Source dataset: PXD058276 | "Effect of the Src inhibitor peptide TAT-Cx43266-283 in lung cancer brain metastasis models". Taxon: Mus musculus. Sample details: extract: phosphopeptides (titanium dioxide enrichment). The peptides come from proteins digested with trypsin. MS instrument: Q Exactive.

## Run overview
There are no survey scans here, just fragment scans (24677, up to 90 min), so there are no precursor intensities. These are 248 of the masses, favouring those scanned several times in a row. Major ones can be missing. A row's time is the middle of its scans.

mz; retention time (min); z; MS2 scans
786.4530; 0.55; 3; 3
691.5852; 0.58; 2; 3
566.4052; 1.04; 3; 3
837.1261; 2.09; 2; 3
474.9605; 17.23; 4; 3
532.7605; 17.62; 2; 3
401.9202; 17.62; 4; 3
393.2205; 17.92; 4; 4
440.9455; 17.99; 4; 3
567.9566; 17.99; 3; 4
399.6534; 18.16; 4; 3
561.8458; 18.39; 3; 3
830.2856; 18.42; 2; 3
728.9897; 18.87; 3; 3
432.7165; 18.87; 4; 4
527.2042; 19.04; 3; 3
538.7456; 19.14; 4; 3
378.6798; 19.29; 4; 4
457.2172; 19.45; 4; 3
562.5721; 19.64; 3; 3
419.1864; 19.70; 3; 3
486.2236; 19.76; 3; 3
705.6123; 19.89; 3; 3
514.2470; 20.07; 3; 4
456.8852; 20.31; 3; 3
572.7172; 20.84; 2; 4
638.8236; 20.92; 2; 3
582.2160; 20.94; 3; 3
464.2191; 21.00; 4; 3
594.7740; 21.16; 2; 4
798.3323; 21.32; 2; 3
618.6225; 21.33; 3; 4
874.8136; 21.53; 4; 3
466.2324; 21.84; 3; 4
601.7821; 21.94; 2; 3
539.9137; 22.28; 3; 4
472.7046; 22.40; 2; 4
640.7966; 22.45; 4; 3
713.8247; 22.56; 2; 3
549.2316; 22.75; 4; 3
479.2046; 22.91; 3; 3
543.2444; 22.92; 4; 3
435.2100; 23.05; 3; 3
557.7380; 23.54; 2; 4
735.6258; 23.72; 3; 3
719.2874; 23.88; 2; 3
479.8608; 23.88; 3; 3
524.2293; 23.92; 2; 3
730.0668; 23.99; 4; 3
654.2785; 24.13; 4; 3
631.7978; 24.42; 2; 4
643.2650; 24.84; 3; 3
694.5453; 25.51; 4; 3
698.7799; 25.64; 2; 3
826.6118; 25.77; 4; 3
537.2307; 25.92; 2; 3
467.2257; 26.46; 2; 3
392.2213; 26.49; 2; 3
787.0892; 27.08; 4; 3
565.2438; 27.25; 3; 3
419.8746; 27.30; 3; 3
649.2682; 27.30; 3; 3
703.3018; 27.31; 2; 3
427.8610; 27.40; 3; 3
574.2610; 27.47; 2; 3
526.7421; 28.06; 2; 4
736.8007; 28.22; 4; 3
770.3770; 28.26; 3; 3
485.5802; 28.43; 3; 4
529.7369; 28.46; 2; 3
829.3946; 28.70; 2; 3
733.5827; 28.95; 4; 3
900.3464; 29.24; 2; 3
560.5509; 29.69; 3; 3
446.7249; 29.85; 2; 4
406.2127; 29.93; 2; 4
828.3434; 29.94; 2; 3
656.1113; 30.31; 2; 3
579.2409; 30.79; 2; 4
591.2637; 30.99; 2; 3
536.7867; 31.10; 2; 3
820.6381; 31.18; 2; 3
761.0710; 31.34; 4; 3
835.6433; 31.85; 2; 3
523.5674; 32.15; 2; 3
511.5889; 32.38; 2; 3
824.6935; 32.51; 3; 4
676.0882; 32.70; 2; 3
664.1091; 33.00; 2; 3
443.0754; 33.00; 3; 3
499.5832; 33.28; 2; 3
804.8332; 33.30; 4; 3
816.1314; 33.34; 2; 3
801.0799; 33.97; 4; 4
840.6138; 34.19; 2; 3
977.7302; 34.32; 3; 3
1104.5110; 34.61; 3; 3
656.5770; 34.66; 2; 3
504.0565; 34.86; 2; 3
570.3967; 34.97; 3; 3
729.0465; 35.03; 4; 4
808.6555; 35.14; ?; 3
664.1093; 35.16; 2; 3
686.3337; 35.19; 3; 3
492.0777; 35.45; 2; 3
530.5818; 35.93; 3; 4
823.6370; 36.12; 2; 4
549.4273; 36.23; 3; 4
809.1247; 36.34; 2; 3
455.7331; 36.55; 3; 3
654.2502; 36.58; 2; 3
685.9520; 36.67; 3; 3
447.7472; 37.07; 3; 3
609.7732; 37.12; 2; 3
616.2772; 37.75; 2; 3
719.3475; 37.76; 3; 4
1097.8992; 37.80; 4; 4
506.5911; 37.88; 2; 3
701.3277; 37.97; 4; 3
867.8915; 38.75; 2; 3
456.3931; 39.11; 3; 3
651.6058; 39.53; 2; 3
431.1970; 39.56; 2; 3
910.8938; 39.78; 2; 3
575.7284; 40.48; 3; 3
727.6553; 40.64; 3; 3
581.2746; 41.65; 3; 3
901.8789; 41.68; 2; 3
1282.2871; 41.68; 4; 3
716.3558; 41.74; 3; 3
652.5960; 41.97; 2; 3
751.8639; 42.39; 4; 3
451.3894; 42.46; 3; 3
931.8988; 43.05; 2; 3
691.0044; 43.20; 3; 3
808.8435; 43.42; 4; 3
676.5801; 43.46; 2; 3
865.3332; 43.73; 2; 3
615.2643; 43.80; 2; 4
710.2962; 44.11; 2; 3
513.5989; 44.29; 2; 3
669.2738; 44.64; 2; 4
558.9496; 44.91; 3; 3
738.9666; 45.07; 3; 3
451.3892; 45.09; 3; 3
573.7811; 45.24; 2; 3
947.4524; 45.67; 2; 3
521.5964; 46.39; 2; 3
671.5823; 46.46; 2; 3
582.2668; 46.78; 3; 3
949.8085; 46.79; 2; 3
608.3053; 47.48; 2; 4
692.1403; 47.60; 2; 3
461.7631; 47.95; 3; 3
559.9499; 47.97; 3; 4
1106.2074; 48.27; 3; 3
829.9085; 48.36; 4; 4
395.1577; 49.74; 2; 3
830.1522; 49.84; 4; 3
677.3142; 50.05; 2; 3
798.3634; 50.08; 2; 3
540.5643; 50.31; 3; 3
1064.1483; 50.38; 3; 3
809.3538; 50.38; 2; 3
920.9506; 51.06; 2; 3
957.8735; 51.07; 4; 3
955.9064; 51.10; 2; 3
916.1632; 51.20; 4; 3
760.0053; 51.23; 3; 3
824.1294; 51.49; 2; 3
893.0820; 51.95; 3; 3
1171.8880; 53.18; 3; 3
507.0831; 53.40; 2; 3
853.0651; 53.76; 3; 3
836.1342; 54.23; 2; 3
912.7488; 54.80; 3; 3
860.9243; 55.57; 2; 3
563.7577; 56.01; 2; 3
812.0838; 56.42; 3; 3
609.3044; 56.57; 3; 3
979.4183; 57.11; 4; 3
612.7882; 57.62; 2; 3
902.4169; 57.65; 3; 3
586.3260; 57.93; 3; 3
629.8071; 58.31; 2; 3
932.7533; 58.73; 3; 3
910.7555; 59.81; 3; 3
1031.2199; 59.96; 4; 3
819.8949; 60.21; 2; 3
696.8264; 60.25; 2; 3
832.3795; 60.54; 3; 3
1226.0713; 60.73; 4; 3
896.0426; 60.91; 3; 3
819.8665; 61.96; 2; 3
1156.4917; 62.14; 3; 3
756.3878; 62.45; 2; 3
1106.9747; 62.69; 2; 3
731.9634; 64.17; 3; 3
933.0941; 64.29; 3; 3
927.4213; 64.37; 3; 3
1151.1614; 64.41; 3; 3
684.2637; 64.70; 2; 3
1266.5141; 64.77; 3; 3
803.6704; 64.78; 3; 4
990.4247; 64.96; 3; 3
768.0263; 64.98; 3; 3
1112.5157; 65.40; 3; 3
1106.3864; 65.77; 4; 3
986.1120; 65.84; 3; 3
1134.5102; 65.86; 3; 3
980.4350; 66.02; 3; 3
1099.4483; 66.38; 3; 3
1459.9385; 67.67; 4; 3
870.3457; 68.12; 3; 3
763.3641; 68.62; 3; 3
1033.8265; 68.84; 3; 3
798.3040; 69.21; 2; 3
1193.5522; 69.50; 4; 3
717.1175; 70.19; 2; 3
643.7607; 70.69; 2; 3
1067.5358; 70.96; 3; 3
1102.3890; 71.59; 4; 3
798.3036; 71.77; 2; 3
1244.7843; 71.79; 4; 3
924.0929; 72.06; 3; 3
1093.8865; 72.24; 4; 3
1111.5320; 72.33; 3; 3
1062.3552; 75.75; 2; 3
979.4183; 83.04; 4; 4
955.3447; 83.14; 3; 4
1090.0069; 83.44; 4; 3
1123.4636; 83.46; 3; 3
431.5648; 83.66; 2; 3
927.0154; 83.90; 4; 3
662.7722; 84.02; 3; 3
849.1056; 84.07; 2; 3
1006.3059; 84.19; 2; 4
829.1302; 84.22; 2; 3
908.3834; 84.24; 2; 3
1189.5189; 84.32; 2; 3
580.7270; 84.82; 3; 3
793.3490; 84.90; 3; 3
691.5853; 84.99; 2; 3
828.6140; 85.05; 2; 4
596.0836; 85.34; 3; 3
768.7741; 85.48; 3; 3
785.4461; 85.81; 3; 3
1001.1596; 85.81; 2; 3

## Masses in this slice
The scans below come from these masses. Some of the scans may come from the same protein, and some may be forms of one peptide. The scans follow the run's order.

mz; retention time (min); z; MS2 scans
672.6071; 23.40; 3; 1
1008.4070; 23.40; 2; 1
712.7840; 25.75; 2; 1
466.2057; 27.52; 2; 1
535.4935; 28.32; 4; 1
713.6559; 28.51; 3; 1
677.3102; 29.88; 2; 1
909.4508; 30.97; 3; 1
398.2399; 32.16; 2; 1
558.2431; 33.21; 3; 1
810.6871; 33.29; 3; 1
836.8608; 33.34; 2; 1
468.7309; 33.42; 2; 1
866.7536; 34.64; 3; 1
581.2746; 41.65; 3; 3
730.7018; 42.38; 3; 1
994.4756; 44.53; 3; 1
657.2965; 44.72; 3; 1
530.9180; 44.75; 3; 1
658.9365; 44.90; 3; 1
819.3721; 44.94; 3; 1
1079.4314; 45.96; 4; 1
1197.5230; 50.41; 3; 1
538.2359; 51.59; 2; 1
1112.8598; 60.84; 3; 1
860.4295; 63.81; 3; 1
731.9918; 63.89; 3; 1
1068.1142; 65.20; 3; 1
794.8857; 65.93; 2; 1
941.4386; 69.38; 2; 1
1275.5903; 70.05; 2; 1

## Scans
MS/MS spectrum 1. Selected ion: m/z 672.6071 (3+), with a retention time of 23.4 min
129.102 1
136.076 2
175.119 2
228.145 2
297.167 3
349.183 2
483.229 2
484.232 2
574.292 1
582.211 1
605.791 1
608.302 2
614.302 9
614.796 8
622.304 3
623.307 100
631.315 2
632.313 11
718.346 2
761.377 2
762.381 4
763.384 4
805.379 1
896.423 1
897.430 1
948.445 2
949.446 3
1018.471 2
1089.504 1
Plausible peptides:
1) GSSGS(+79.97)PAHAESYSSGGGGQQK, probability 35%
2) GSSGSPAHAES(+79.97)YSSGGGGQQK, probability 10%
3) GSS(+79.97)GSPAHAESYSSGGGGQQK, probability 5%
4) something unlisted, probability 50%
The peaks do not settle the modification site.
Peak labels (best match):
129.102 1 y1-H2O
136.076 2 immonium Y
175.119 2 ?
228.145 2 ?
297.167 3 ?
349.183 2 ?
483.229 2 ?
484.232 2 ?
574.292 1 y6
582.211 1 ?
605.791 1 ?
608.302 2 ?
614.302 9 ?
614.796 8 ?
622.304 3 ?
623.307 100 ?
631.315 2 y7
632.313 11 ?
718.346 2 y8
761.377 2 ?
762.381 4 ?
763.384 4 ?
805.379 1 y9
896.423 1 ?
897.430 1 ?
948.445 2 ?
949.446 3 ?
1018.471 2 ?
1089.504 1 ?

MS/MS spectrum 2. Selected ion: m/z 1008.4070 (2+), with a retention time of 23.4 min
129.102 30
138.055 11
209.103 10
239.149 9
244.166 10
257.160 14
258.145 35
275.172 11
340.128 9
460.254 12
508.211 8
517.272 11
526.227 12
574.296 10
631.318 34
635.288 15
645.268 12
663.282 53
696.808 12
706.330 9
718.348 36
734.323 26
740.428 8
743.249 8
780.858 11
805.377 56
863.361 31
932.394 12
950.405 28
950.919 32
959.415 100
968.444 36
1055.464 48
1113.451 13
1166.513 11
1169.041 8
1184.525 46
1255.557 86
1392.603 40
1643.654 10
Plausible peptides:
1) GSSGS(+79.97)PAHAESYSSGGGGQQK, probability 65%
2) GSS(+79.97)GSPAHAESYSSGGGGQQK, probability 20%
3) GS(+79.97)SGSPAHAESYSSGGGGQQK, probability 10%
The peaks do not settle the modification site.
Peak labels (best match):
129.102 30 y1-H2O
138.055 11 ?
209.103 10 internal AH
239.149 9 ?
244.166 10 ?
257.160 14 y2-H2O
258.145 35 y2-NH3
275.172 11 y2
340.128 9 ?
460.254 12 y4
508.211 8 ?
517.272 11 y5
526.227 12 b7-H3PO4
574.296 10 y6
631.318 34 y7
635.288 15 ?
645.268 12 ?
663.282 53 b8-H3PO4
696.808 12 y14++
706.330 9 ?
718.348 36 y8
734.323 26 b9-H3PO4
740.428 8 ?
743.249 8 b8-H2O
780.858 11 y16++
805.377 56 y9
863.361 31 b10-H3PO4
932.394 12 ?
950.405 28 b11-H3PO4
950.919 32 ?
959.415 100 precursor-H3PO4++
968.444 36 y10
1055.464 48 y11
1113.451 13 b12-H3PO4
1166.513 11 y12-H2O
1169.041 8 ?
1184.525 46 y12
1255.557 86 y13
1392.603 40 y14
1643.654 10 b19-H3PO4

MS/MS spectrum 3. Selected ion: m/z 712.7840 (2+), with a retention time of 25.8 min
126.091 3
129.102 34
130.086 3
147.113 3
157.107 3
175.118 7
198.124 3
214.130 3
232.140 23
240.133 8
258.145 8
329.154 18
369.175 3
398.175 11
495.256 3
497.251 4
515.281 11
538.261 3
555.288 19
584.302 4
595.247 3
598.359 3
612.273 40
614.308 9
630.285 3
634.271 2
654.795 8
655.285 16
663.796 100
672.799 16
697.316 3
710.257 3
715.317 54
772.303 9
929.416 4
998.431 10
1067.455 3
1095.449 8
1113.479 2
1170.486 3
Plausible peptides:
1) RGDS(+79.97)VDC(+57.02)PPEGR, probability 99%
Peak labels:
126.091 3 ?
129.102 34 ?
130.086 3 ?
147.113 3 ?
157.107 3 y1-H2O
175.118 7 y1
198.124 3 ?
214.130 3 b2
232.140 23 y2
240.133 8 ?
258.145 8 ?
329.154 18 b3
369.175 3 ?
398.175 11 b4-H3PO4
495.256 3 ?
497.251 4 b5-H3PO4
515.281 11 ?
538.261 3 y5-NH3
555.288 19 y5
584.302 4 ?
595.247 3 ?
598.359 3 ?
612.273 40 b6-H3PO4
614.308 9 ?
630.285 3 ?
634.271 2 ?
654.795 8 ?
655.285 16 ?
663.796 100 precursor-H3PO4++
672.799 16 ?
697.316 3 y6-H2O
710.257 3 b6
715.317 54 y6
772.303 9 b7-H3PO4
929.416 4 y8
998.431 10 y9-H3PO4
1067.455 3 ?
1095.449 8 b10-H3PO4
1113.479 2 ?
1170.486 3 y11-H3PO4

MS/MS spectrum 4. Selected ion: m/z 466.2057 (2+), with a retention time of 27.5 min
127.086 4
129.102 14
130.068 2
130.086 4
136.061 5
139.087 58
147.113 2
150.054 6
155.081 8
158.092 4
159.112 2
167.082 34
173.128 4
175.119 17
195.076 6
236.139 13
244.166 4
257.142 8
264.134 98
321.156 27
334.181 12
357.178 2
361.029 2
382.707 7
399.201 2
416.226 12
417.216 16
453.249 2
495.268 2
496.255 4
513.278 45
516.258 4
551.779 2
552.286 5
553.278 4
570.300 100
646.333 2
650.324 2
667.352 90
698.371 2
Plausible peptides:
1) S(+79.97)PPGPPGSR, probability 99%
Peak labels:
127.086 4 internal PG-CO
129.102 14 ?
130.068 2 ?
130.086 4 ?
136.061 5 ?
139.087 58 ?
147.113 2 ?
150.054 6 ?
155.081 8 internal PG
158.092 4 y1-NH3
159.112 2 ?
167.082 34 b2-H3PO4
173.128 4 ?
175.119 17 y1
195.076 6 ?
236.139 13 ?
244.166 4 ?
257.142 8 y5++
264.134 98 b3-H3PO4
321.156 27 b4-H3PO4
334.181 12 y7++
357.178 2 ?
361.029 2 ?
382.707 7 y8++
399.201 2 y4-NH3
416.226 12 y4
417.216 16 precursor-H3PO4++
453.249 2 ?
495.268 2 y5-H2O
496.255 4 y5-NH3
513.278 45 y5
516.258 4 ?
551.779 2 ?
552.286 5 y6-H2O
553.278 4 y6-NH3
570.300 100 y6
646.333 2 ?
650.324 2 y7-NH3
667.352 90 y7
698.371 2 ?

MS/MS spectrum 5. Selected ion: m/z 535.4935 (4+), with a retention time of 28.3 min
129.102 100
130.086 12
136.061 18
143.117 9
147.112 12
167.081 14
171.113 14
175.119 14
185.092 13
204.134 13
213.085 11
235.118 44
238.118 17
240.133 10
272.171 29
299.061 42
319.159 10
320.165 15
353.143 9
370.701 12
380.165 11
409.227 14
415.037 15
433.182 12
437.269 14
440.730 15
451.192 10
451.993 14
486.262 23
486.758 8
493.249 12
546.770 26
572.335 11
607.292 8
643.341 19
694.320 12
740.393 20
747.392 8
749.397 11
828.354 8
Plausible peptides:
1) GGHGAINSPSAPDAS(+79.97)PPHHPR, probability 99%
Peak labels:
129.102 100 ?
130.086 12 ?
136.061 18 ?
143.117 9 ?
147.112 12 ?
167.081 14 ?
171.113 14 ?
175.119 14 y1
185.092 13 ?
204.134 13 ?
213.085 11 ?
235.118 44 ?
238.118 17 ?
240.133 10 ?
272.171 29 y2
299.061 42 ?
319.159 10 ?
320.165 15 ?
353.143 9 ?
370.701 12 y6++
380.165 11 b5
409.227 14 y3
415.037 15 ?
433.182 12 ?
437.269 14 ?
440.730 15 y8-H3PO4++
451.192 10 ?
451.993 14 ?
486.262 23 ?
486.758 8 ?
493.249 12 b6
546.770 26 y10-H3PO4++
572.335 11 ?
607.292 8 b7
643.341 19 y5
694.320 12 b8
740.393 20 y6
747.392 8 ?
749.397 11 ?
828.354 8 ?

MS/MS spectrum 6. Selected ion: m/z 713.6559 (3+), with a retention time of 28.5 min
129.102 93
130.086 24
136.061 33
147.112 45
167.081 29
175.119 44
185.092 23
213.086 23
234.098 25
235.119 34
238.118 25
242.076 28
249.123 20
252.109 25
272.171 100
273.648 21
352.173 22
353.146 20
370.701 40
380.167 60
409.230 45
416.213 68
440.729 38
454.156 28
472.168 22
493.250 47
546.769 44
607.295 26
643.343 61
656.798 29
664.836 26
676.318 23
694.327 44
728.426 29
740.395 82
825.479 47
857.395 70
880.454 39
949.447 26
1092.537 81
The same neutral mass as scan 5, at another charge and at about the same time. Recurring here: scan 5's b7, b8, y1, y2, y3, y5, y6 and y6++.
Plausible peptides:
1) GGHGAINSPSAPDAS(+79.97)PPHHPR, probability 99%
Peak labels:
129.102 93 ?
130.086 24 ?
136.061 33 ?
147.112 45 ?
167.081 29 internal SP-H2O
175.119 44 y1
185.092 23 internal SP
213.086 23 internal PD
234.098 25 b3-H2O
235.119 34 internal PH
238.118 25 ?
242.076 28 ?
249.123 20 ?
252.109 25 b3
272.171 100 y2
273.648 21 y4++
352.173 22 a5
353.146 20 ?
370.701 40 y6++
380.167 60 b5
409.230 45 y3
416.213 68 ?
440.729 38 y8-H3PO4++
454.156 28 ?
472.168 22 ?
493.250 47 b6
546.769 44 y10-H3PO4++
607.295 26 b7
643.343 61 y5
656.798 29 ?
664.836 26 ?
676.318 23 b8-H2O
694.327 44 b8
728.426 29 ?
740.395 82 y6
825.479 47 ?
857.395 70 ?
880.454 39 y8-H3PO4
949.447 26 b11
1092.537 81 y10-H3PO4

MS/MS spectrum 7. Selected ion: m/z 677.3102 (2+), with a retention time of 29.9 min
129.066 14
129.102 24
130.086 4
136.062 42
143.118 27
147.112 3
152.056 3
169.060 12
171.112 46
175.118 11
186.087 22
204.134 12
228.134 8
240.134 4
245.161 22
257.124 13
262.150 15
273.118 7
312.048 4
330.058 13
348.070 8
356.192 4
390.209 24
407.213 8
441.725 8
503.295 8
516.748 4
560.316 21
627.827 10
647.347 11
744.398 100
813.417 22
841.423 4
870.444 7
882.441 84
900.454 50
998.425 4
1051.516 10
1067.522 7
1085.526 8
Plausible peptides:
1) VAGQSS(+79.97)PSGIQSR, probability 99%
Peak labels:
129.066 14 internal AG
129.102 24 ?
130.086 4 ?
136.062 42 ?
143.118 27 a2
147.112 3 ?
152.056 3 ?
169.060 12 ?
171.112 46 b2
175.118 11 y1
186.087 22 internal GQ
204.134 12 ?
228.134 8 b3
240.134 4 ?
245.161 22 ?
257.124 13 internal AGQ
262.150 15 y2
273.118 7 internal GQS
312.048 4 ?
330.058 13 ?
348.070 8 ?
356.192 4 b4
390.209 24 y3
407.213 8 y8-H3PO4++
441.725 8 ?
503.295 8 y4
516.748 4 ?
560.316 21 y5
627.827 10 ?
647.347 11 y6
744.398 100 y7
813.417 22 y8-H3PO4
841.423 4 ?
870.444 7 ?
882.441 84 ?
900.454 50 y9-H3PO4
998.425 4 y9
1051.516 10 ?
1067.522 7 ?
1085.526 8 y11-H3PO4

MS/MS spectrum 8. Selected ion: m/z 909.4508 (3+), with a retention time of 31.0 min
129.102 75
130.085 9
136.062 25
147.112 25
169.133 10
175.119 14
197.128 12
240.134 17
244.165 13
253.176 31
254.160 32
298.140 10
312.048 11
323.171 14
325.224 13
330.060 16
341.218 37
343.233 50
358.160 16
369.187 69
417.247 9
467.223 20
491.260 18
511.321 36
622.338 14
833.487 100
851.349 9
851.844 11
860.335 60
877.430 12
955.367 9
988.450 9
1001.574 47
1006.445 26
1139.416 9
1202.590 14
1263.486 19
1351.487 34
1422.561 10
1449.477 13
Plausible peptides:
1) KETTSGTTAEPVKNNS(+79.97)PAPPQPAPVK, probability 90%
Peak labels:
129.102 75 y1-H2O
130.085 9 y1-NH3
136.062 25 ?
147.112 25 y1
169.133 10 ?
175.119 14 ?
197.128 12 ?
240.134 17 b2-H2O
244.165 13 ?
253.176 31 ?
254.160 32 ?
298.140 10 internal AEP
312.048 11 ?
323.171 14 internal PPQ
325.224 13 y3-H2O
330.060 16 ?
341.218 37 ?
343.233 50 y3
358.160 16 ?
369.187 69 ?
417.247 9 y8++
467.223 20 ?
491.260 18 internal PAPPQ
511.321 36 y5
622.338 14 ?
833.487 100 y8
851.349 9 ?
851.844 11 ?
860.335 60 ?
877.430 12 b9
955.367 9 ?
988.450 9 b10-H2O
1001.574 47 y10
1006.445 26 ?
1139.416 9 ?
1202.590 14 b12
1263.486 19 ?
1351.487 34 ?
1422.561 10 ?
1449.477 13 ?

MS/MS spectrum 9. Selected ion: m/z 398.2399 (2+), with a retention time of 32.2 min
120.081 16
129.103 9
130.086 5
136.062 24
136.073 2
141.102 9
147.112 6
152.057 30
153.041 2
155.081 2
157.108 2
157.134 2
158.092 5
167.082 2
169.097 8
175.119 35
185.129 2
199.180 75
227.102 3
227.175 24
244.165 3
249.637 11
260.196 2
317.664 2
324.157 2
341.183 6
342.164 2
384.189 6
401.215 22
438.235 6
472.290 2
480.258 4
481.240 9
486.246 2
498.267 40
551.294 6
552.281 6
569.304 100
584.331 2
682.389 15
Plausible peptides:
1) IIAPPER, probability 90%
Peak labels:
120.081 16 ?
129.103 9 ?
130.086 5 ?
136.062 24 ?
136.073 2 ?
141.102 9 internal AP-CO
147.112 6 ?
152.057 30 ?
153.041 2 ?
155.081 2 ?
157.108 2 y1-H2O
157.134 2 internal IA-CO
158.092 5 y1-NH3
167.082 2 ?
169.097 8 internal AP
175.119 35 y1
185.129 2 internal IA
199.180 75 a2
227.102 3 internal PE
227.175 24 b2
244.165 3 ?
249.637 11 y4++
260.196 2 ?
317.664 2 ?
324.157 2 internal PPE
341.183 6 ?
342.164 2 ?
384.189 6 y3-NH3
401.215 22 y3
438.235 6 ?
472.290 2 ?
480.258 4 y4-H2O
481.240 9 y4-NH3
486.246 2 ?
498.267 40 y4
551.294 6 y5-H2O
552.281 6 y5-NH3
569.304 100 y5
584.331 2 ?
682.389 15 y6

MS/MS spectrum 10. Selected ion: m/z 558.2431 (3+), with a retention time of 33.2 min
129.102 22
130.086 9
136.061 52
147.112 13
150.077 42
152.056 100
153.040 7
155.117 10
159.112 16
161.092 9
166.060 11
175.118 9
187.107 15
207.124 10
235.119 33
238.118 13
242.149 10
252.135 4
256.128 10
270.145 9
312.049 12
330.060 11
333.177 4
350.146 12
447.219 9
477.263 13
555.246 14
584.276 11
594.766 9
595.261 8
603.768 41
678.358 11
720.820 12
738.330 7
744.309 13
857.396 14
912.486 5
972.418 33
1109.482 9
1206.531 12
Plausible peptides:
1) VSS(+79.97)IPHDLC(+57.02)HNGEK, probability 90%
2) VS(+79.97)SIPHDLC(+57.02)HNGEK, probability 10%
The peaks do not settle the modification site.
Peak labels (best match):
129.102 22 y1-H2O
130.086 9 y1-NH3
136.061 52 ?
147.112 13 y1
150.077 42 ?
152.056 100 ?
153.040 7 ?
155.117 10 ?
159.112 16 a2
161.092 9 ?
166.060 11 ?
175.118 9 ?
187.107 15 b2
207.124 10 ?
235.119 33 ?
238.118 13 ?
242.149 10 ?
252.135 4 ?
256.128 10 b3-H3PO4
270.145 9 ?
312.049 12 ?
330.060 11 ?
333.177 4 y3
350.146 12 internal PHD
447.219 9 y4
477.263 13 ?
555.246 14 y9++
584.276 11 y5
594.766 9 y10-H2O++
595.261 8 y10-NH3++
603.768 41 y10++
678.358 11 ?
720.820 12 ?
738.330 7 y13-H3PO4++
744.309 13 y6
857.396 14 y7
912.486 5 ?
972.418 33 y8
1109.482 9 y9
1206.531 12 y10

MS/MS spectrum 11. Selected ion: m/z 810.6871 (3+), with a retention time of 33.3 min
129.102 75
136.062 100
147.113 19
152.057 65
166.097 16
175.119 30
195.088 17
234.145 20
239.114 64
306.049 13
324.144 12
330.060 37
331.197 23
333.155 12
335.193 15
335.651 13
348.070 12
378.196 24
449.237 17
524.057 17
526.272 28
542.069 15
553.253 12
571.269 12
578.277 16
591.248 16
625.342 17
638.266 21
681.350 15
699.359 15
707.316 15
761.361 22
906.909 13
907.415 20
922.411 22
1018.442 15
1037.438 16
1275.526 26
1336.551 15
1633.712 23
Plausible peptides:
1) HTFGQKPSLS(+79.97)TEDSQEENTSK, probability 50%
2) HTFGQKPS(+79.97)LSTEDSQEENTSK, probability 25%
3) HTFGQKPSLST(+79.97)EDSQEENTSK, probability 25%
The peaks do not settle the modification site.
Peak labels (best match):
129.102 75 y1-H2O
136.062 100 ?
147.113 19 y1
152.057 65 ?
166.097 16 ?
175.119 30 ?
195.088 17 ?
234.145 20 y2
239.114 64 b2
306.049 13 ?
324.144 12 ?
330.060 37 ?
331.197 23 ?
333.155 12 internal FGQ
335.193 15 y3
335.651 13 ?
348.070 12 ?
378.196 24 ?
449.237 17 y4
524.057 17 ?
526.272 28 ?
542.069 15 ?
553.253 12 b5-H2O
571.269 12 b5
578.277 16 y5
591.248 16 ?
625.342 17 ?
638.266 21 ?
681.350 15 b6-H2O
699.359 15 b6
707.316 15 y6
761.361 22 ?
906.909 13 ?
907.415 20 ?
922.411 22 y8
1018.442 15 ?
1037.438 16 y9
1275.526 26 ?
1336.551 15 y12-H3PO4
1633.712 23 y15-H3PO4

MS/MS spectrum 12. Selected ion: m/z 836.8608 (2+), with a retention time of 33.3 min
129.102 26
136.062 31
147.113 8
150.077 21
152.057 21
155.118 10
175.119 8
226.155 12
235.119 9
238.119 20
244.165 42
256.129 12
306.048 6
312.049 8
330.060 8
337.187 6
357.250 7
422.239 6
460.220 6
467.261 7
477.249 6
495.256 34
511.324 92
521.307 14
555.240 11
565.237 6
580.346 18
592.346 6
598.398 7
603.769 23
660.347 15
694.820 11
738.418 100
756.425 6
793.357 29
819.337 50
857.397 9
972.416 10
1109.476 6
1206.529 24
The same neutral mass as scan 10, at another charge and at about the same time. Shared peaks include scan 10's y1, y7, y8, y9, y9++, y10 and y10++.
Plausible peptides:
1) VSS(+79.97)IPHDLC(+57.02)HNGEK, probability 90%
2) VS(+79.97)SIPHDLC(+57.02)HNGEK, probability 10%
The peaks do not settle the modification site.
Peak labels (best match):
129.102 26 y1-H2O
136.062 31 ?
147.113 8 y1
150.077 21 ?
152.057 21 ?
155.118 10 ?
175.119 8 ?
226.155 12 ?
235.119 9 ?
238.119 20 ?
244.165 42 ?
256.129 12 b3-H3PO4
306.048 6 ?
312.049 8 ?
330.060 8 ?
337.187 6 ?
357.250 7 ?
422.239 6 ?
460.220 6 ?
467.261 7 ?
477.249 6 ?
495.256 34 ?
511.324 92 ?
521.307 14 ?
555.240 11 y9++
565.237 6 ?
580.346 18 ?
592.346 6 ?
598.398 7 ?
603.769 23 y10++
660.347 15 ?
694.820 11 y12-H3PO4++
738.418 100 ?
756.425 6 ?
793.357 29 ?
819.337 50 ?
857.397 9 y7
972.416 10 y8
1109.476 6 y9
1206.529 24 y10

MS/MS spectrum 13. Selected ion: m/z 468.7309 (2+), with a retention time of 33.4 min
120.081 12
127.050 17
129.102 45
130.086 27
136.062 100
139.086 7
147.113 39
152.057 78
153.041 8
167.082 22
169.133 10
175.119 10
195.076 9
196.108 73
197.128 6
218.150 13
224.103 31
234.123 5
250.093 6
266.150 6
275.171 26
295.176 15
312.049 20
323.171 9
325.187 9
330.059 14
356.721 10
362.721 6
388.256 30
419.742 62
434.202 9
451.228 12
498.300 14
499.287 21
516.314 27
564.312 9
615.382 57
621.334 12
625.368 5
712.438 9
Plausible peptides:
1) GS(+79.97)PVQLGAK, probability 99%
Peak labels:
120.081 12 ?
127.050 17 b2-H3PO4
129.102 45 y1-H2O
130.086 27 y1-NH3
136.062 100 ?
139.086 7 ?
147.113 39 y1
152.057 78 ?
153.041 8 ?
167.082 22 ?
169.133 10 internal PV-CO
175.119 10 ?
195.076 9 ?
196.108 73 ?
197.128 6 internal PV
218.150 13 y2
224.103 31 b3-H3PO4
234.123 5 ?
250.093 6 ?
266.150 6 ?
275.171 26 y3
295.176 15 ?
312.049 20 ?
323.171 9 b4-H3PO4
325.187 9 internal PVQ
330.059 14 ?
356.721 10 y7++
362.721 6 ?
388.256 30 y4
419.742 62 precursor-H3PO4++
434.202 9 ?
451.228 12 b5-H3PO4
498.300 14 ?
499.287 21 y5-NH3
516.314 27 y5
564.312 9 b6-H3PO4
615.382 57 y6
621.334 12 b7-H3PO4
625.368 5 ?
712.438 9 y7

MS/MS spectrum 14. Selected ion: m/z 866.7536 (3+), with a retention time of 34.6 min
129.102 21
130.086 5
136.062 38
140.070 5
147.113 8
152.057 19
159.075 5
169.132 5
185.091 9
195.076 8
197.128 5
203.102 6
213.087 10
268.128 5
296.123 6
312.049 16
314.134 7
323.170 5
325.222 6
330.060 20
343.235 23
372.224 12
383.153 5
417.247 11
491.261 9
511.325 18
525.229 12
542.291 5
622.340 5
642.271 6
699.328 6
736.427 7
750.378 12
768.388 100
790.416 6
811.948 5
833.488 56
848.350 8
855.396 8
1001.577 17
Compared with scan 8, this peptide measures about 128.09 Da lighter. Recurring here: scan 8's y1, y3, y5, y8, y8++ and y10.
Plausible peptides:
1) ETTSGTTAEPVKNNS(+79.97)PAPPQPAPVK, probability 85%
2) something unlisted, probability 15%
Peak labels:
129.102 21 y1-H2O
130.086 5 y1-NH3
136.062 38 ?
140.070 5 ?
147.113 8 y1
152.057 19 ?
159.075 5 ?
169.132 5 ?
185.091 9 ?
195.076 8 ?
197.128 5 ?
203.102 6 a2
213.087 10 b2-H2O
268.128 5 ?
296.123 6 ?
312.049 16 ?
314.134 7 b3-H2O
323.170 5 internal PPQ
325.222 6 y3-H2O
330.060 20 ?
343.235 23 y3
372.224 12 ?
383.153 5 ?
417.247 11 y8++
491.261 9 internal PAPPQ
511.325 18 y5
525.229 12 ?
542.291 5 ?
622.340 5 ?
642.271 6 ?
699.328 6 ?
736.427 7 y7
750.378 12 ?
768.388 100 ?
790.416 6 ?
811.948 5 y16-H3PO4++
833.488 56 y8
848.350 8 ?
855.396 8 ?
1001.577 17 y10

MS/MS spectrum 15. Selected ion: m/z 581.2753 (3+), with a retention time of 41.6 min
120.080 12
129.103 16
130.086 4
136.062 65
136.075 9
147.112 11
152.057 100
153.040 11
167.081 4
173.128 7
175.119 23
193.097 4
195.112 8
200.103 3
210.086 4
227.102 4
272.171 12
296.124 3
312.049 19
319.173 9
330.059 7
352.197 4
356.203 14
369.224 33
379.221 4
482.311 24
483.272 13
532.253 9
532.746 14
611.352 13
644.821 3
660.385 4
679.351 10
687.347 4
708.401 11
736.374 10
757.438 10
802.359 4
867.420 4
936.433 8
Plausible peptides:
1) AQRPPEGMS(+79.97)PELPPR, probability 99%
Peak labels:
120.080 12 ?
129.103 16 ?
130.086 4 ?
136.062 65 ?
136.075 9 ?
147.112 11 ?
152.057 100 ?
153.040 11 ?
167.081 4 ?
173.128 7 ?
175.119 23 y1
193.097 4 ?
195.112 8 ?
200.103 3 b2
210.086 4 ?
227.102 4 ?
272.171 12 y2
296.124 3 ?
312.049 19 ?
319.173 9 ?
330.059 7 ?
352.197 4 y3-NH3
356.203 14 b3
369.224 33 y3
379.221 4 ?
482.311 24 y4
483.272 13 ?
532.253 9 ?
532.746 14 ?
611.352 13 y5
644.821 3 y12-H3PO4++
660.385 4 ?
679.351 10 b6
687.347 4 ?
708.401 11 y6
736.374 10 b7
757.438 10 ?
802.359 4 ?
867.420 4 b8
936.433 8 b9-H3PO4

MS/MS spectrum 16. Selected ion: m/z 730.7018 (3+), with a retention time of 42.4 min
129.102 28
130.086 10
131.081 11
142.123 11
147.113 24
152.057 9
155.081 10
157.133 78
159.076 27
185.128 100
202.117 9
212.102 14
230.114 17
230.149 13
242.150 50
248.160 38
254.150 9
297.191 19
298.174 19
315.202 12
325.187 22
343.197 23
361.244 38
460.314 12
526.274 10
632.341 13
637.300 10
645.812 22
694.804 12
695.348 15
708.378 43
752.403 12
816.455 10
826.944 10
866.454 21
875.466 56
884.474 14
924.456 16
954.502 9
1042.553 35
Plausible peptides:
1) IAGTPGTGGRLS(+79.97)PENNQVLTK, probability 85%
2) IAGTPGT(+79.97)GGRLSPENNQVLTK, probability 10%
The peaks do not settle the modification site.
Peak labels (best match):
129.102 28 y1-H2O
130.086 10 y1-NH3
131.081 11 internal GT-CO
142.123 11 ?
147.113 24 y1
152.057 9 ?
155.081 10 internal PG
157.133 78 a2
159.076 27 internal GT
185.128 100 b2
202.117 9 ?
212.102 14 internal AGT-H2O
230.114 17 internal AGT
230.149 13 y2-H2O
242.150 50 b3
248.160 38 y2
254.150 9 ?
297.191 19 ?
298.174 19 ?
315.202 12 a4
325.187 22 b4-H2O
343.197 23 b4
361.244 38 y3
460.314 12 y4
526.274 10 internal PGTGGR
632.341 13 ?
637.300 10 ?
645.812 22 ?
694.804 12 ?
695.348 15 ?
708.378 43 ?
752.403 12 ?
816.455 10 y7
826.944 10 y16-H3PO4++
866.454 21 ?
875.466 56 y17-H3PO4++
884.474 14 ?
924.456 16 y17++
954.502 9 y19-H3PO4++
1042.553 35 y9

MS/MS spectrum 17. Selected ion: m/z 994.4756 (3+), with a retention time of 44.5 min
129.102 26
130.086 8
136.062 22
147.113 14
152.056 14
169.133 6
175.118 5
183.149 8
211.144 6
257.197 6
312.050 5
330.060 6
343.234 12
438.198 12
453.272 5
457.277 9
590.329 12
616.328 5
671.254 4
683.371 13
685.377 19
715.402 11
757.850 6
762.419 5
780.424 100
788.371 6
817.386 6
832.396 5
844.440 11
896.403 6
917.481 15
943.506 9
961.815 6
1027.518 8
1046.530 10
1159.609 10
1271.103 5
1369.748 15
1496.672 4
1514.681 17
Plausible peptides:
1) KKTEEVEVES(+79.97)EEDPILEHPPENPVK, probability 99%
Peak labels:
129.102 26 b2++
130.086 8 y1-NH3
136.062 22 ?
147.113 14 y1
152.056 14 ?
169.133 6 ?
175.118 5 ?
183.149 8 internal PI-CO
211.144 6 internal PI
257.197 6 b2
312.050 5 ?
330.060 6 ?
343.234 12 y3
438.198 12 internal PPEN
453.272 5 internal PILE
457.277 9 y4
590.329 12 internal PILEH
616.328 5 b5
671.254 4 ?
683.371 13 y6
685.377 19 y12++
715.402 11 b6
757.850 6 b13-H3PO4++
762.419 5 y7-H2O
780.424 100 y7
788.371 6 ?
817.386 6 ?
832.396 5 ?
844.440 11 b7
896.403 6 ?
917.481 15 y8
943.506 9 b8
961.815 6 precursor-H3PO4+++
1027.518 8 ?
1046.530 10 y9
1159.609 10 y10
1271.103 5 b22-H3PO4++
1369.748 15 y12
1496.672 4 ?
1514.681 17 b13-H3PO4

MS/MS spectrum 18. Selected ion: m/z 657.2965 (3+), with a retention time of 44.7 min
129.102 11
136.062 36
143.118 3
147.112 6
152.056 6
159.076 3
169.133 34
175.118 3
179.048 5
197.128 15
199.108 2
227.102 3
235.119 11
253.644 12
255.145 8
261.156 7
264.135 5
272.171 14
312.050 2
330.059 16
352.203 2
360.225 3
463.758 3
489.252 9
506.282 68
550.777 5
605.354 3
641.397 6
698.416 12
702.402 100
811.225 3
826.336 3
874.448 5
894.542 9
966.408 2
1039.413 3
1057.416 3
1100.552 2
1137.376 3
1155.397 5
Plausible peptides:
1) S(+79.97)C(+57.02)SMHQLSSGIPVPHPR, probability 70%
2) SC(+57.02)S(+79.97)MHQLSSGIPVPHPR, probability 25%
The peaks do not settle the modification site.
Peak labels (best match):
129.102 11 ?
136.062 36 ?
143.118 3 ?
147.112 6 ?
152.056 6 ?
159.076 3 ?
169.133 34 internal PV-CO
175.118 3 y1
179.048 5 ?
197.128 15 internal PV
199.108 2 ?
227.102 3 ?
235.119 11 internal PH
253.644 12 y4++
255.145 8 y2-NH3
261.156 7 ?
264.135 5 ?
272.171 14 y2
312.050 2 ?
330.059 16 ?
352.203 2 ?
360.225 3 ?
463.758 3 ?
489.252 9 y4-NH3
506.282 68 y4
550.777 5 ?
605.354 3 y5
641.397 6 ?
698.416 12 ?
702.402 100 y6
811.225 3 b6
826.336 3 b7-H3PO4
874.448 5 ?
894.542 9 ?
966.408 2 ?
1039.413 3 ?
1057.416 3 b10-H3PO4
1100.552 2 ?
1137.376 3 b10-H2O
1155.397 5 b10

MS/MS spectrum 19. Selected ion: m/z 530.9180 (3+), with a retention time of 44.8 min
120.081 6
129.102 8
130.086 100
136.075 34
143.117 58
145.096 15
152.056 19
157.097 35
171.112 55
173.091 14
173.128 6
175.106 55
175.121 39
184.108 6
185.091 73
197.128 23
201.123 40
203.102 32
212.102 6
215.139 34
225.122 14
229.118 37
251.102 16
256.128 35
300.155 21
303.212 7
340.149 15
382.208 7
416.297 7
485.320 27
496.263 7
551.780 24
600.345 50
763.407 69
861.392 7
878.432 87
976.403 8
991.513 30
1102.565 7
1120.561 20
Plausible peptides:
1) TTAVEIDYDS(+79.97)LKR, probability 99%
Peak labels:
120.081 6 ?
129.102 8 ?
130.086 100 ?
136.075 34 immonium Y
143.117 58 internal AV-CO
145.096 15 internal TA-CO
152.056 19 ?
157.097 35 ?
171.112 55 internal AV
173.091 14 internal TA
173.128 6 ?
175.106 55 a2
175.121 39 y1
184.108 6 ?
185.091 73 b2-H2O
197.128 23 ?
201.123 40 internal VE-CO
203.102 32 b2
212.102 6 ?
215.139 34 ?
225.122 14 ?
229.118 37 internal VE
251.102 16 ?
256.128 35 b3-H2O
300.155 21 internal AVE
303.212 7 y2
340.149 15 ?
382.208 7 y6-H3PO4++
416.297 7 y3
485.320 27 y4-H3PO4
496.263 7 y8-H3PO4++
551.780 24 ?
600.345 50 y5-H3PO4
763.407 69 y6-H3PO4
861.392 7 y6
878.432 87 y7-H3PO4
976.403 8 y7
991.513 30 y8-H3PO4
1102.565 7 ?
1120.561 20 y9-H3PO4

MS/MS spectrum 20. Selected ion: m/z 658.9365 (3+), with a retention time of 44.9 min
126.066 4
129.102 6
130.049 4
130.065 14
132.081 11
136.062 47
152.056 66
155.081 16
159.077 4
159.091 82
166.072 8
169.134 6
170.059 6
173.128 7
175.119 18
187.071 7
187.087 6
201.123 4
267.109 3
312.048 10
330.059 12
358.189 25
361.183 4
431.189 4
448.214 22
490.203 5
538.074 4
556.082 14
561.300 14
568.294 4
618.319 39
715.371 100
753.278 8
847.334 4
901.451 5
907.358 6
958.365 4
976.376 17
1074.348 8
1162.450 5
Plausible peptides:
1) S(+79.97)PGHEGEGGGEWPGISGER, probability 99%
Peak labels:
126.066 4 ?
129.102 6 ?
130.049 4 ?
130.065 14 ?
132.081 11 ?
136.062 47 ?
152.056 66 ?
155.081 16 internal PG
159.077 4 internal EG-CO
159.091 82 immonium W
166.072 8 ?
169.134 6 ?
170.059 6 ?
173.128 7 internal IS-CO
175.119 18 y1
187.071 7 internal EG
187.087 6 ?
201.123 4 internal IS
267.109 3 internal HE
312.048 10 ?
330.059 12 ?
358.189 25 y7++
361.183 4 y3
431.189 4 y4-NH3
448.214 22 y4
490.203 5 b5-H3PO4
538.074 4 ?
556.082 14 ?
561.300 14 y5
568.294 4 ?
618.319 39 y6
715.371 100 y7
753.278 8 ?
847.334 4 b10-H3PO4
901.451 5 y8
907.358 6 ?
958.365 4 ?
976.376 17 b11-H3PO4
1074.348 8 b11
1162.450 5 b12-H3PO4

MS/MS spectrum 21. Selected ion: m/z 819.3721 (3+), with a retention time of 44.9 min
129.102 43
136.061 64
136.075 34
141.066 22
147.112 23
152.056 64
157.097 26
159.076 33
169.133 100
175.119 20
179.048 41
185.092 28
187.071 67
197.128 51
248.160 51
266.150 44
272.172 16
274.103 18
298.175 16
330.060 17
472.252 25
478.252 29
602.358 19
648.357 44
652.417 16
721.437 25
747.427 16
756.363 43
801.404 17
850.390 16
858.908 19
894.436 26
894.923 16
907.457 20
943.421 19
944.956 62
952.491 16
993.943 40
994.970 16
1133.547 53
Plausible peptides:
1) GESPVTADVS(+79.97)RGSPEC(+57.02)VGLTETK, probability 60%
2) GESPVTADVSRGS(+79.97)PEC(+57.02)VGLTETK, probability 40%
The peaks do not settle the modification site.
Peak labels (best match):
129.102 43 y1-H2O
136.061 64 ?
136.075 34 ?
141.066 22 ?
147.112 23 y1
152.056 64 ?
157.097 26 internal VG
159.076 33 a2
169.133 100 internal PV-CO
175.119 20 ?
179.048 41 ?
185.092 28 internal SP
187.071 67 b2
197.128 51 internal PV
248.160 51 y2
266.150 44 ?
272.172 16 ?
274.103 18 b3
298.175 16 internal PVT
330.060 17 ?
472.252 25 ?
478.252 29 y4
602.358 19 ?
648.357 44 y6
652.417 16 ?
721.437 25 ?
747.427 16 y7
756.363 43 ?
801.404 17 y15-H3PO4++
850.390 16 y15++
858.908 19 y16-H3PO4++
894.436 26 y17-H3PO4++
894.923 16 ?
907.457 20 y8
943.421 19 y17++
944.956 62 y18-H3PO4++
952.491 16 ?
993.943 40 y18++
994.970 16 ?
1133.547 53 y10

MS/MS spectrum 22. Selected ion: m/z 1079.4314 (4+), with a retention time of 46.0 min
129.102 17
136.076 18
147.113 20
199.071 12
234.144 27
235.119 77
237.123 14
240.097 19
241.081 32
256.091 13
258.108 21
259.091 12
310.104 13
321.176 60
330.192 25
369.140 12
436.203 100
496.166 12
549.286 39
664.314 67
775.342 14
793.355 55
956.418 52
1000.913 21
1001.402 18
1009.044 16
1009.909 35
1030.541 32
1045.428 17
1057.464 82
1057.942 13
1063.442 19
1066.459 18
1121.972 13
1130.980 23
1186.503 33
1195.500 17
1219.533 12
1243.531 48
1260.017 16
Plausible peptides:
1) HPINDENQDGVMHSDGTGNLEEEQES(+79.97)EGETYEDIDSSK, probability 98%
Peak labels:
129.102 17 y1-H2O
136.076 18 immonium Y
147.113 20 y1
199.071 12 ?
234.144 27 y2
235.119 77 b2
237.123 14 ?
240.097 19 internal EQ-H2O
241.081 32 internal EE-H2O
256.091 13 ?
258.108 21 internal EQ
259.091 12 internal EE
310.104 13 ?
321.176 60 y3
330.192 25 b3-H2O
369.140 12 ?
436.203 100 y4
496.166 12 ?
549.286 39 y5
664.314 67 y6
775.342 14 y7-H2O
793.355 55 y7
956.418 52 y8
1000.913 21 b19-H2O++
1001.402 18 b19-NH3++
1009.044 16 ?
1009.909 35 b19++
1030.541 32 ?
1045.428 17 b9-H2O
1057.464 82 y9
1057.942 13 b20-NH3++
1063.442 19 b9
1066.459 18 b20++
1121.972 13 b21-H2O++
1130.980 23 b21++
1186.503 33 y10
1195.500 17 b22++
1219.533 12 b11
1243.531 48 y11
1260.017 16 b23++

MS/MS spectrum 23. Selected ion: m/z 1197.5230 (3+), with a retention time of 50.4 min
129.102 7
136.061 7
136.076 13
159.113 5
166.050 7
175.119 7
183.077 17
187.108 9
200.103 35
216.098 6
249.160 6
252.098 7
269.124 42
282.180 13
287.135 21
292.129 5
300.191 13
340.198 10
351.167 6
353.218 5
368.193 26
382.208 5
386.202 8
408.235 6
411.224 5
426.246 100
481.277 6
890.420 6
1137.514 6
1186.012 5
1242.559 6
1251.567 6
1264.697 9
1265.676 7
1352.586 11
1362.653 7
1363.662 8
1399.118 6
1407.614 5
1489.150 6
Plausible peptides:
1) AQSVLYQSDLDESESC(+57.02)TAEDGATSRPLSS(+79.97)PPGR, probability 75%
2) AQSVLYQSDLDESESC(+57.02)TAEDGATSRPLS(+79.97)SPPGR, probability 10%
The peaks do not settle the modification site.
Peak labels (best match):
129.102 7 ?
136.061 7 ?
136.076 13 immonium Y
159.113 5 internal SV-CO
166.050 7 ?
175.119 7 y1
183.077 17 b2-NH3
187.108 9 internal SV
200.103 35 b2
216.098 6 internal QS
249.160 6 ?
252.098 7 ?
269.124 42 b3-H2O
282.180 13 internal SVL-H2O
287.135 21 b3
292.129 5 internal YQ
300.191 13 internal SVL
340.198 10 ?
351.167 6 ?
353.218 5 ?
368.193 26 b4-H2O
382.208 5 ?
386.202 8 b4
408.235 6 y4-H2O
411.224 5 ?
426.246 100 y4
481.277 6 b5-H2O
890.420 6 y8
1137.514 6 ?
1186.012 5 ?
1242.559 6 ?
1251.567 6 ?
1264.697 9 ?
1265.676 7 ?
1352.586 11 ?
1362.653 7 y13
1363.662 8 y13 13C
1399.118 6 ?
1407.614 5 ?
1489.150 6 ?

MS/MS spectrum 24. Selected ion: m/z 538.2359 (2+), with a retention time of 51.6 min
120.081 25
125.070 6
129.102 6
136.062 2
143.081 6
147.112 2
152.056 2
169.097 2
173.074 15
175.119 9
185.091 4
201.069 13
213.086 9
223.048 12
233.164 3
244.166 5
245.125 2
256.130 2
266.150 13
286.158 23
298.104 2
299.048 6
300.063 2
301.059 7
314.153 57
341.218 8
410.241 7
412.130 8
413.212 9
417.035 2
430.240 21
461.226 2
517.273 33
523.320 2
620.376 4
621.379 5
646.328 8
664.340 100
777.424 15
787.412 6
Plausible peptides:
1) S(+79.97)MIFSPASR, probability 99%
Peak labels:
120.081 25 immonium F
125.070 6 ?
129.102 6 ?
136.062 2 ?
143.081 6 ?
147.112 2 ?
152.056 2 ?
169.097 2 internal PA
173.074 15 ?
175.119 9 y1
185.091 4 internal SP
201.069 13 b2-H3PO4
213.086 9 ?
223.048 12 ?
233.164 3 ?
244.166 5 ?
245.125 2 y2-NH3
256.130 2 internal SPA
266.150 13 ?
286.158 23 ?
298.104 2 ?
299.048 6 b2
300.063 2 ?
301.059 7 ?
314.153 57 b3-H3PO4
341.218 8 ?
410.241 7 ?
412.130 8 b3
413.212 9 y4-NH3
417.035 2 ?
430.240 21 y4
461.226 2 b4-H3PO4
517.273 33 y5
523.320 2 ?
620.376 4 ?
621.379 5 ?
646.328 8 y6-H2O
664.340 100 y6
777.424 15 y7
787.412 6 ?

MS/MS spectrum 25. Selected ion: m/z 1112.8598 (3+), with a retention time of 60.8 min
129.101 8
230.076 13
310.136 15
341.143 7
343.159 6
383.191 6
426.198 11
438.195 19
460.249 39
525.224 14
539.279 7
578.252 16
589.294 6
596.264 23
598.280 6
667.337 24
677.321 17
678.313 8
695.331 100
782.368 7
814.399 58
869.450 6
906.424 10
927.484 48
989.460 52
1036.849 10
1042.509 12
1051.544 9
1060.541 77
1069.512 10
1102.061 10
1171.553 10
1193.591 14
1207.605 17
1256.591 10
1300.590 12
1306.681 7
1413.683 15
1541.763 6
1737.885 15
Plausible peptides: not identified

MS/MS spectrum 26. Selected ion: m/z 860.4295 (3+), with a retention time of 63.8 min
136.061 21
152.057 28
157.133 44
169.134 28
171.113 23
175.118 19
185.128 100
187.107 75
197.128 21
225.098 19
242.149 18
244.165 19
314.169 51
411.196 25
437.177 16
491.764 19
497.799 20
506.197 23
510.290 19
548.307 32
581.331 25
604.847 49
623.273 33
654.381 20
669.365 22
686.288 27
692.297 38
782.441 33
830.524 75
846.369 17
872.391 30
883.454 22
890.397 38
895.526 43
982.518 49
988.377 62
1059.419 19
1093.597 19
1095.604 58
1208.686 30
Plausible peptides:
1) LAEPVASSQVLIVAAAAPTS(+79.97)PDHSPA, probability 95%
Peak labels:
136.061 21 ?
152.057 28 ?
157.133 44 a2
169.134 28 internal PV-CO
171.113 23 internal VA
175.118 19 ?
185.128 100 b2
187.107 75 y2
197.128 21 internal PV
225.098 19 internal HS
242.149 18 internal VAA
244.165 19 ?
314.169 51 b3
411.196 25 y4
437.177 16 internal PDHS
491.764 19 ?
497.799 20 ?
506.197 23 ?
510.290 19 b5
548.307 32 ?
581.331 25 b6
604.847 49 ?
623.273 33 y6
654.381 20 ?
669.365 22 ?
686.288 27 ?
692.297 38 y7-H3PO4
782.441 33 ?
830.524 75 ?
846.369 17 ?
872.391 30 ?
883.454 22 b9
890.397 38 y9-H3PO4
895.526 43 ?
982.518 49 b10
988.377 62 y9
1059.419 19 y10
1093.597 19 ?
1095.604 58 b11
1208.686 30 b12

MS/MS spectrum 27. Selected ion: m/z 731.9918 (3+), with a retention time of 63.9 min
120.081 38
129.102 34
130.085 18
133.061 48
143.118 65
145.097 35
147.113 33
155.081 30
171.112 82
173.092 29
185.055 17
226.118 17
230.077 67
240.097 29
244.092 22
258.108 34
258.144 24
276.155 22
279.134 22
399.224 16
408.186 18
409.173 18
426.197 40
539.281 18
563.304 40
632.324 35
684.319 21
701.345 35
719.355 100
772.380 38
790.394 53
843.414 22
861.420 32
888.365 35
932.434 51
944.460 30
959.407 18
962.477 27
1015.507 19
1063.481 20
Plausible peptides:
1) VALDFEQEMATAASS(+79.97)SSLEK, probability 80%
2) VALDFEQEMATAASSS(+79.97)SLEK, probability 10%
3) VALDFEQEMATAASSSS(+79.97)LEK, probability 5%
The peaks do not settle the modification site.
Peak labels (best match):
120.081 38 immonium F
129.102 34 y1-H2O
130.085 18 y1-NH3
133.061 48 ?
143.118 65 a2
145.097 35 internal AT-CO
147.113 33 y1
155.081 30 internal AT-H2O
171.112 82 b2
173.092 29 internal AT
185.055 17 ?
226.118 17 ?
230.077 67 ?
240.097 29 internal EQ-H2O
244.092 22 ?
258.108 34 internal EQ
258.144 24 y2-H2O
276.155 22 y2
279.134 22 ?
399.224 16 b4
408.186 18 ?
409.173 18 y7++
426.197 40 ?
539.281 18 ?
563.304 40 y5
632.324 35 y6-H3PO4
684.319 21 ?
701.345 35 ?
719.355 100 y7-H3PO4
772.380 38 ?
790.394 53 y8-H3PO4
843.414 22 ?
861.420 32 ?
888.365 35 y8
932.434 51 b8
944.460 30 ?
959.407 18 y9
962.477 27 y10-H3PO4
1015.507 19 ?
1063.481 20 b9

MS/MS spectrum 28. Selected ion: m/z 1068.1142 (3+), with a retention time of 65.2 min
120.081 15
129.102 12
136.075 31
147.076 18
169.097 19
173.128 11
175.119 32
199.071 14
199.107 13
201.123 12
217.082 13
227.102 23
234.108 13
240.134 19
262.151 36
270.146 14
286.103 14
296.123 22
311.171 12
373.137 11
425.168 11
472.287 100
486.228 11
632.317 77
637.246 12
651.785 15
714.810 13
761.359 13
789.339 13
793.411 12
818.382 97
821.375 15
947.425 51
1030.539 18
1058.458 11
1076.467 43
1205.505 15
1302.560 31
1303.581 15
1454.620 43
Plausible peptides:
1) ISSESFSSLSSDYLETS(+79.97)PEEEGEC(+57.02)PLSR, probability 40%
2) ISSESFSSLSSDYLET(+79.97)SPEEEGEC(+57.02)PLSR, probability 10%
3) ISS(+79.97)ESFSSLSSDYLETSPEEEGEC(+57.02)PLSR, probability 5%
4) ISSESFS(+79.97)SLSSDYLETSPEEEGEC(+57.02)PLSR, probability 5%
5) something unlisted, probability 40%
The peaks do not settle the modification site.
Peak labels (best match):
120.081 15 immonium F
129.102 12 ?
136.075 31 immonium Y
147.076 18 ?
169.097 19 ?
173.128 11 a2
175.119 32 y1
199.071 14 internal SE-H2O
199.107 13 internal PE-CO
201.123 12 b2
217.082 13 internal SE
227.102 23 internal PE
234.108 13 ?
240.134 19 ?
262.151 36 y2
270.146 14 b3-H2O
286.103 14 ?
296.123 22 ?
311.171 12 ?
373.137 11 ?
425.168 11 ?
472.287 100 y4
486.228 11 ?
632.317 77 y5
637.246 12 ?
651.785 15 y11++
714.810 13 ?
761.359 13 y6
789.339 13 ?
793.411 12 ?
818.382 97 y7
821.375 15 ?
947.425 51 y8
1030.539 18 ?
1058.458 11 y9-H2O
1076.467 43 y9
1205.505 15 y10
1302.560 31 y11
1303.581 15 ?
1454.620 43 ?

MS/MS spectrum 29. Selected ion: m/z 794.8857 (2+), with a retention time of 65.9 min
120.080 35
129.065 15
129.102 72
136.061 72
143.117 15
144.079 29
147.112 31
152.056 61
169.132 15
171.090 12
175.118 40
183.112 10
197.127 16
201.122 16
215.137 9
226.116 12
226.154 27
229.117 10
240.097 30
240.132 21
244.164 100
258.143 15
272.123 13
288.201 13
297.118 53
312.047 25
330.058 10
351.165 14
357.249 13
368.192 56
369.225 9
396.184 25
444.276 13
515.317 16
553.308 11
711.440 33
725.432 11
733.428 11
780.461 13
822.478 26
Plausible peptides:
1) (-17.03)-QQGVDSLS(+79.97)PVASLPK, probability 95%
Peak labels:
120.080 35 ?
129.065 15 ?
129.102 72 y1-H2O
136.061 72 ?
143.117 15 ?
144.079 29 ?
147.112 31 y1
152.056 61 ?
169.132 15 ?
171.090 12 ?
175.118 40 ?
183.112 10 ?
197.127 16 ?
201.122 16 ?
215.137 9 ?
226.116 12 ?
226.154 27 y2-H2O
229.117 10 ?
240.097 30 b2
240.132 21 internal VAS-H2O
244.164 100 y2
258.143 15 internal VAS
272.123 13 internal GVD
288.201 13 ?
297.118 53 b3
312.047 25 ?
330.058 10 ?
351.165 14 ?
357.249 13 y3
368.192 56 a4
369.225 9 ?
396.184 25 b4
444.276 13 y4
515.317 16 y5
553.308 11 ?
711.440 33 y7
725.432 11 ?
733.428 11 ?
780.461 13 y8-H3PO4
822.478 26 ?

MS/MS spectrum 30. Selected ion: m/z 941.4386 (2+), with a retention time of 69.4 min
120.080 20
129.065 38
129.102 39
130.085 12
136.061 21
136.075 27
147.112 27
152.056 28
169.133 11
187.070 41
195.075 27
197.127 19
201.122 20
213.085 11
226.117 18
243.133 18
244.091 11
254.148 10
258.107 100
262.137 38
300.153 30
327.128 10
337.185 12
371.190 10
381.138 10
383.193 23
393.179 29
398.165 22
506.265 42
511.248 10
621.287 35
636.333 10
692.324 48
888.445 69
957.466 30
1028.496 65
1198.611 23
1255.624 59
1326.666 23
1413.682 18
Plausible peptides:
1) AGELSAGGLAS(+79.97)PVADLMDK, probability 99%
Peak labels:
120.080 20 ?
129.065 38 b2
129.102 39 y1-H2O
130.085 12 y1-NH3
136.061 21 ?
136.075 27 ?
147.112 27 y1
152.056 28 ?
169.133 11 internal PV-CO
187.070 41 internal GE
195.075 27 ?
197.127 19 internal PV
201.122 20 internal LS
213.085 11 ?
226.117 18 ?
243.133 18 internal EL
244.091 11 ?
254.148 10 ?
258.107 100 b3
262.137 38 y2
300.153 30 internal GEL
327.128 10 ?
337.185 12 ?
371.190 10 b4
381.138 10 ?
383.193 23 internal PVAD
393.179 29 y3
398.165 22 ?
506.265 42 y4
511.248 10 b6-H2O
621.287 35 y5
636.333 10 ?
692.324 48 y6
888.445 69 y8
957.466 30 y9-H3PO4
1028.496 65 y10-H3PO4
1198.611 23 y12-H3PO4
1255.624 59 y13-H3PO4
1326.666 23 y14-H3PO4
1413.682 18 y15-H3PO4

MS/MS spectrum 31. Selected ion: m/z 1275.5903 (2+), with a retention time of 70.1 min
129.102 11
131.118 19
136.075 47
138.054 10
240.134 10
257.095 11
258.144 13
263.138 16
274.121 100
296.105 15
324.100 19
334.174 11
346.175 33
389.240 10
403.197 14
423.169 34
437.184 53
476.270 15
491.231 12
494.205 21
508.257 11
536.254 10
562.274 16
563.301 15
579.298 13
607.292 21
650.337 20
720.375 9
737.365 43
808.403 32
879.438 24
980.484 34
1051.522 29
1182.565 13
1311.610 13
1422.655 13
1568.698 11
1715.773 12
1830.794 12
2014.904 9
Plausible peptides:
1) LC(+57.02)YVALDFEQEMATAASSSSLEK, probability 99%
Peak labels:
129.102 11 y1-H2O
131.118 19 ?
136.075 47 immonium Y
138.054 10 ?
240.134 10 ?
257.095 11 ?
258.144 13 y2-H2O
263.138 16 internal YV
274.121 100 b2
296.105 15 internal C(+57.02)Y-CO
324.100 19 internal C(+57.02)Y
334.174 11 internal YVA
346.175 33 ?
389.240 10 y3
403.197 14 ?
423.169 34 internal C(+57.02)YV
437.184 53 b3
476.270 15 y4
491.231 12 ?
494.205 21 internal C(+57.02)YVA
508.257 11 a4
536.254 10 b4
562.274 16 ?
563.301 15 y5
579.298 13 a5
607.292 21 b5
650.337 20 y6
720.375 9 b6
737.365 43 y7
808.403 32 y8
879.438 24 y9
980.484 34 y10
1051.522 29 y11
1182.565 13 y12
1311.610 13 y13
1422.655 13 y14-NH3
1568.698 11 y15
1715.773 12 y16
1830.794 12 y17
2014.904 9 y19

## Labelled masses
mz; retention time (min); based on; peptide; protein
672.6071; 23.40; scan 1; GSSGS(+79.97)PAHAESYSSGGGGQQK (only a guess); Fosl2, if the peptide is right
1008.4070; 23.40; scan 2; GSSGS(+79.97)PAHAESYSSGGGGQQK (site uncertain); Fosl2
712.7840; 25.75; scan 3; RGDS(+79.97)VDC(+57.02)PPEGR; Cbarp
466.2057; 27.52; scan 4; S(+79.97)PPGPPGSR; Gucy1a2
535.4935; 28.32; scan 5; GGHGAINSPSAPDAS(+79.97)PPHHPR; Lmtk3
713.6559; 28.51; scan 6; GGHGAINSPSAPDAS(+79.97)PPHHPR; Lmtk3
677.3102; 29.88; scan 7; VAGQSS(+79.97)PSGIQSR; Fyb1
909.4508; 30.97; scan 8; KETTSGTTAEPVKNNS(+79.97)PAPPQPAPVK; Cdk12
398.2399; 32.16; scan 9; IIAPPER; Actg1 (or a close relative)
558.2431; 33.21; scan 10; VSS(+79.97)IPHDLC(+57.02)HNGEK (site uncertain); Stim2
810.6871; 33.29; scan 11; HTFGQKPSLS(+79.97)TEDSQEENTSK (site uncertain); Fyb1
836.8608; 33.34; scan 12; VSS(+79.97)IPHDLC(+57.02)HNGEK (site uncertain); Stim2
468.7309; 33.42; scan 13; GS(+79.97)PVQLGAK; Fyb1
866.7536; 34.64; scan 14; ETTSGTTAEPVKNNS(+79.97)PAPPQPAPVK; Cdk12
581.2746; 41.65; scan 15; AQRPPEGMS(+79.97)PELPPR; Lmtk3
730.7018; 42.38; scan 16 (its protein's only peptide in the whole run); IAGTPGTGGRLS(+79.97)PENNQVLTK (site uncertain); Taf12 (rests on one peptide)
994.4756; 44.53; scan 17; KKTEEVEVES(+79.97)EEDPILEHPPENPVK; Impact
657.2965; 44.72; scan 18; S(+79.97)C(+57.02)SMHQLSSGIPVPHPR (site uncertain); Stim2
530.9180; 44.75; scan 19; TTAVEIDYDS(+79.97)LKR; Fyb1
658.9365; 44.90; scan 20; S(+79.97)PGHEGEGGGEWPGISGER; Lmtk3
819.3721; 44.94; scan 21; GESPVTADVS(+79.97)RGSPEC(+57.02)VGLTETK (site uncertain); Stim2
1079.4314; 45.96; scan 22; HPINDENQDGVMHSDGTGNLEEEQES(+79.97)EGETYEDIDSSK; Fyb1
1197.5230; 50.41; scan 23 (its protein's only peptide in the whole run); AQSVLYQSDLDESESC(+57.02)TAEDGATSRPLSS(+79.97)PPGR (site uncertain); Adgrl1 (rests on one peptide)
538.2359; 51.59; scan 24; S(+79.97)MIFSPASR; Stim2
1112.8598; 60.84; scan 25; no label; -
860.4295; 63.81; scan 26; LAEPVASSQVLIVAAAAPTS(+79.97)PDHSPA; Cbarp
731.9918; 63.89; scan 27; VALDFEQEMATAASS(+79.97)SSLEK (site uncertain); Actg1 (or a close relative)
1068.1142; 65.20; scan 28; ISSESFSSLSSDYLETS(+79.97)PEEEGEC(+57.02)PLSR (only a guess); Gucy1a2, if the peptide is right
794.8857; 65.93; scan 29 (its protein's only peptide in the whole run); (-17.03)-QQGVDSLS(+79.97)PVASLPK; Zmym2 (or a close relative) (rests on one peptide)
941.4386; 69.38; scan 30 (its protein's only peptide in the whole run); AGELSAGGLAS(+79.97)PVADLMDK; Rhox2d (rests on one peptide)
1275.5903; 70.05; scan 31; LC(+57.02)YVALDFEQEMATAASSSSLEK; Actg1 (or a close relative)

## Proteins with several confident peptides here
- Scans 3 and 26: 2 peptides of Voltage-dependent calcium channel beta subunit-associated regulatory protein (Cbarp, Q66L44). These scans cover residues 607-618 and 673-698 of its 698 residues.
- Scans 5, 6, 15 and 20: 3 peptides of non-specific serine/threonine protein kinase (Lmtk3, A0A3B2WCD2). These scans cover residues 224-238, 877-895 and 1287-1307 of its 1446 residues.
- Scans 7, 11, 13, 19 and 22: 5 peptides of FYN-binding protein 1 (Fyb1, O35601). These scans cover residues 23-35, 194-214, 221-229, 420-457 and 552-564 of its 819 residues.
- Scans 8 and 14: 2 peptides of Cyclin-dependent kinase 12 (Cdk12, Q14AX6). These scans cover residues 1064-1089 of its 1484 residues.
- Scans 9, 27 and 31: 3 peptides of Actin, cytoplasmic 2 (Actg1, P63260). These scans cover residues 216-238 and 329-335 of its 375 residues. Each could also come from a close relative.
- Scans 10, 12, 18, 21 and 24: 4 peptides of Stromal interaction molecule 2 (Stim2, P83093). These scans cover residues 638-669, 678-694 and 717-730 of its 746 residues.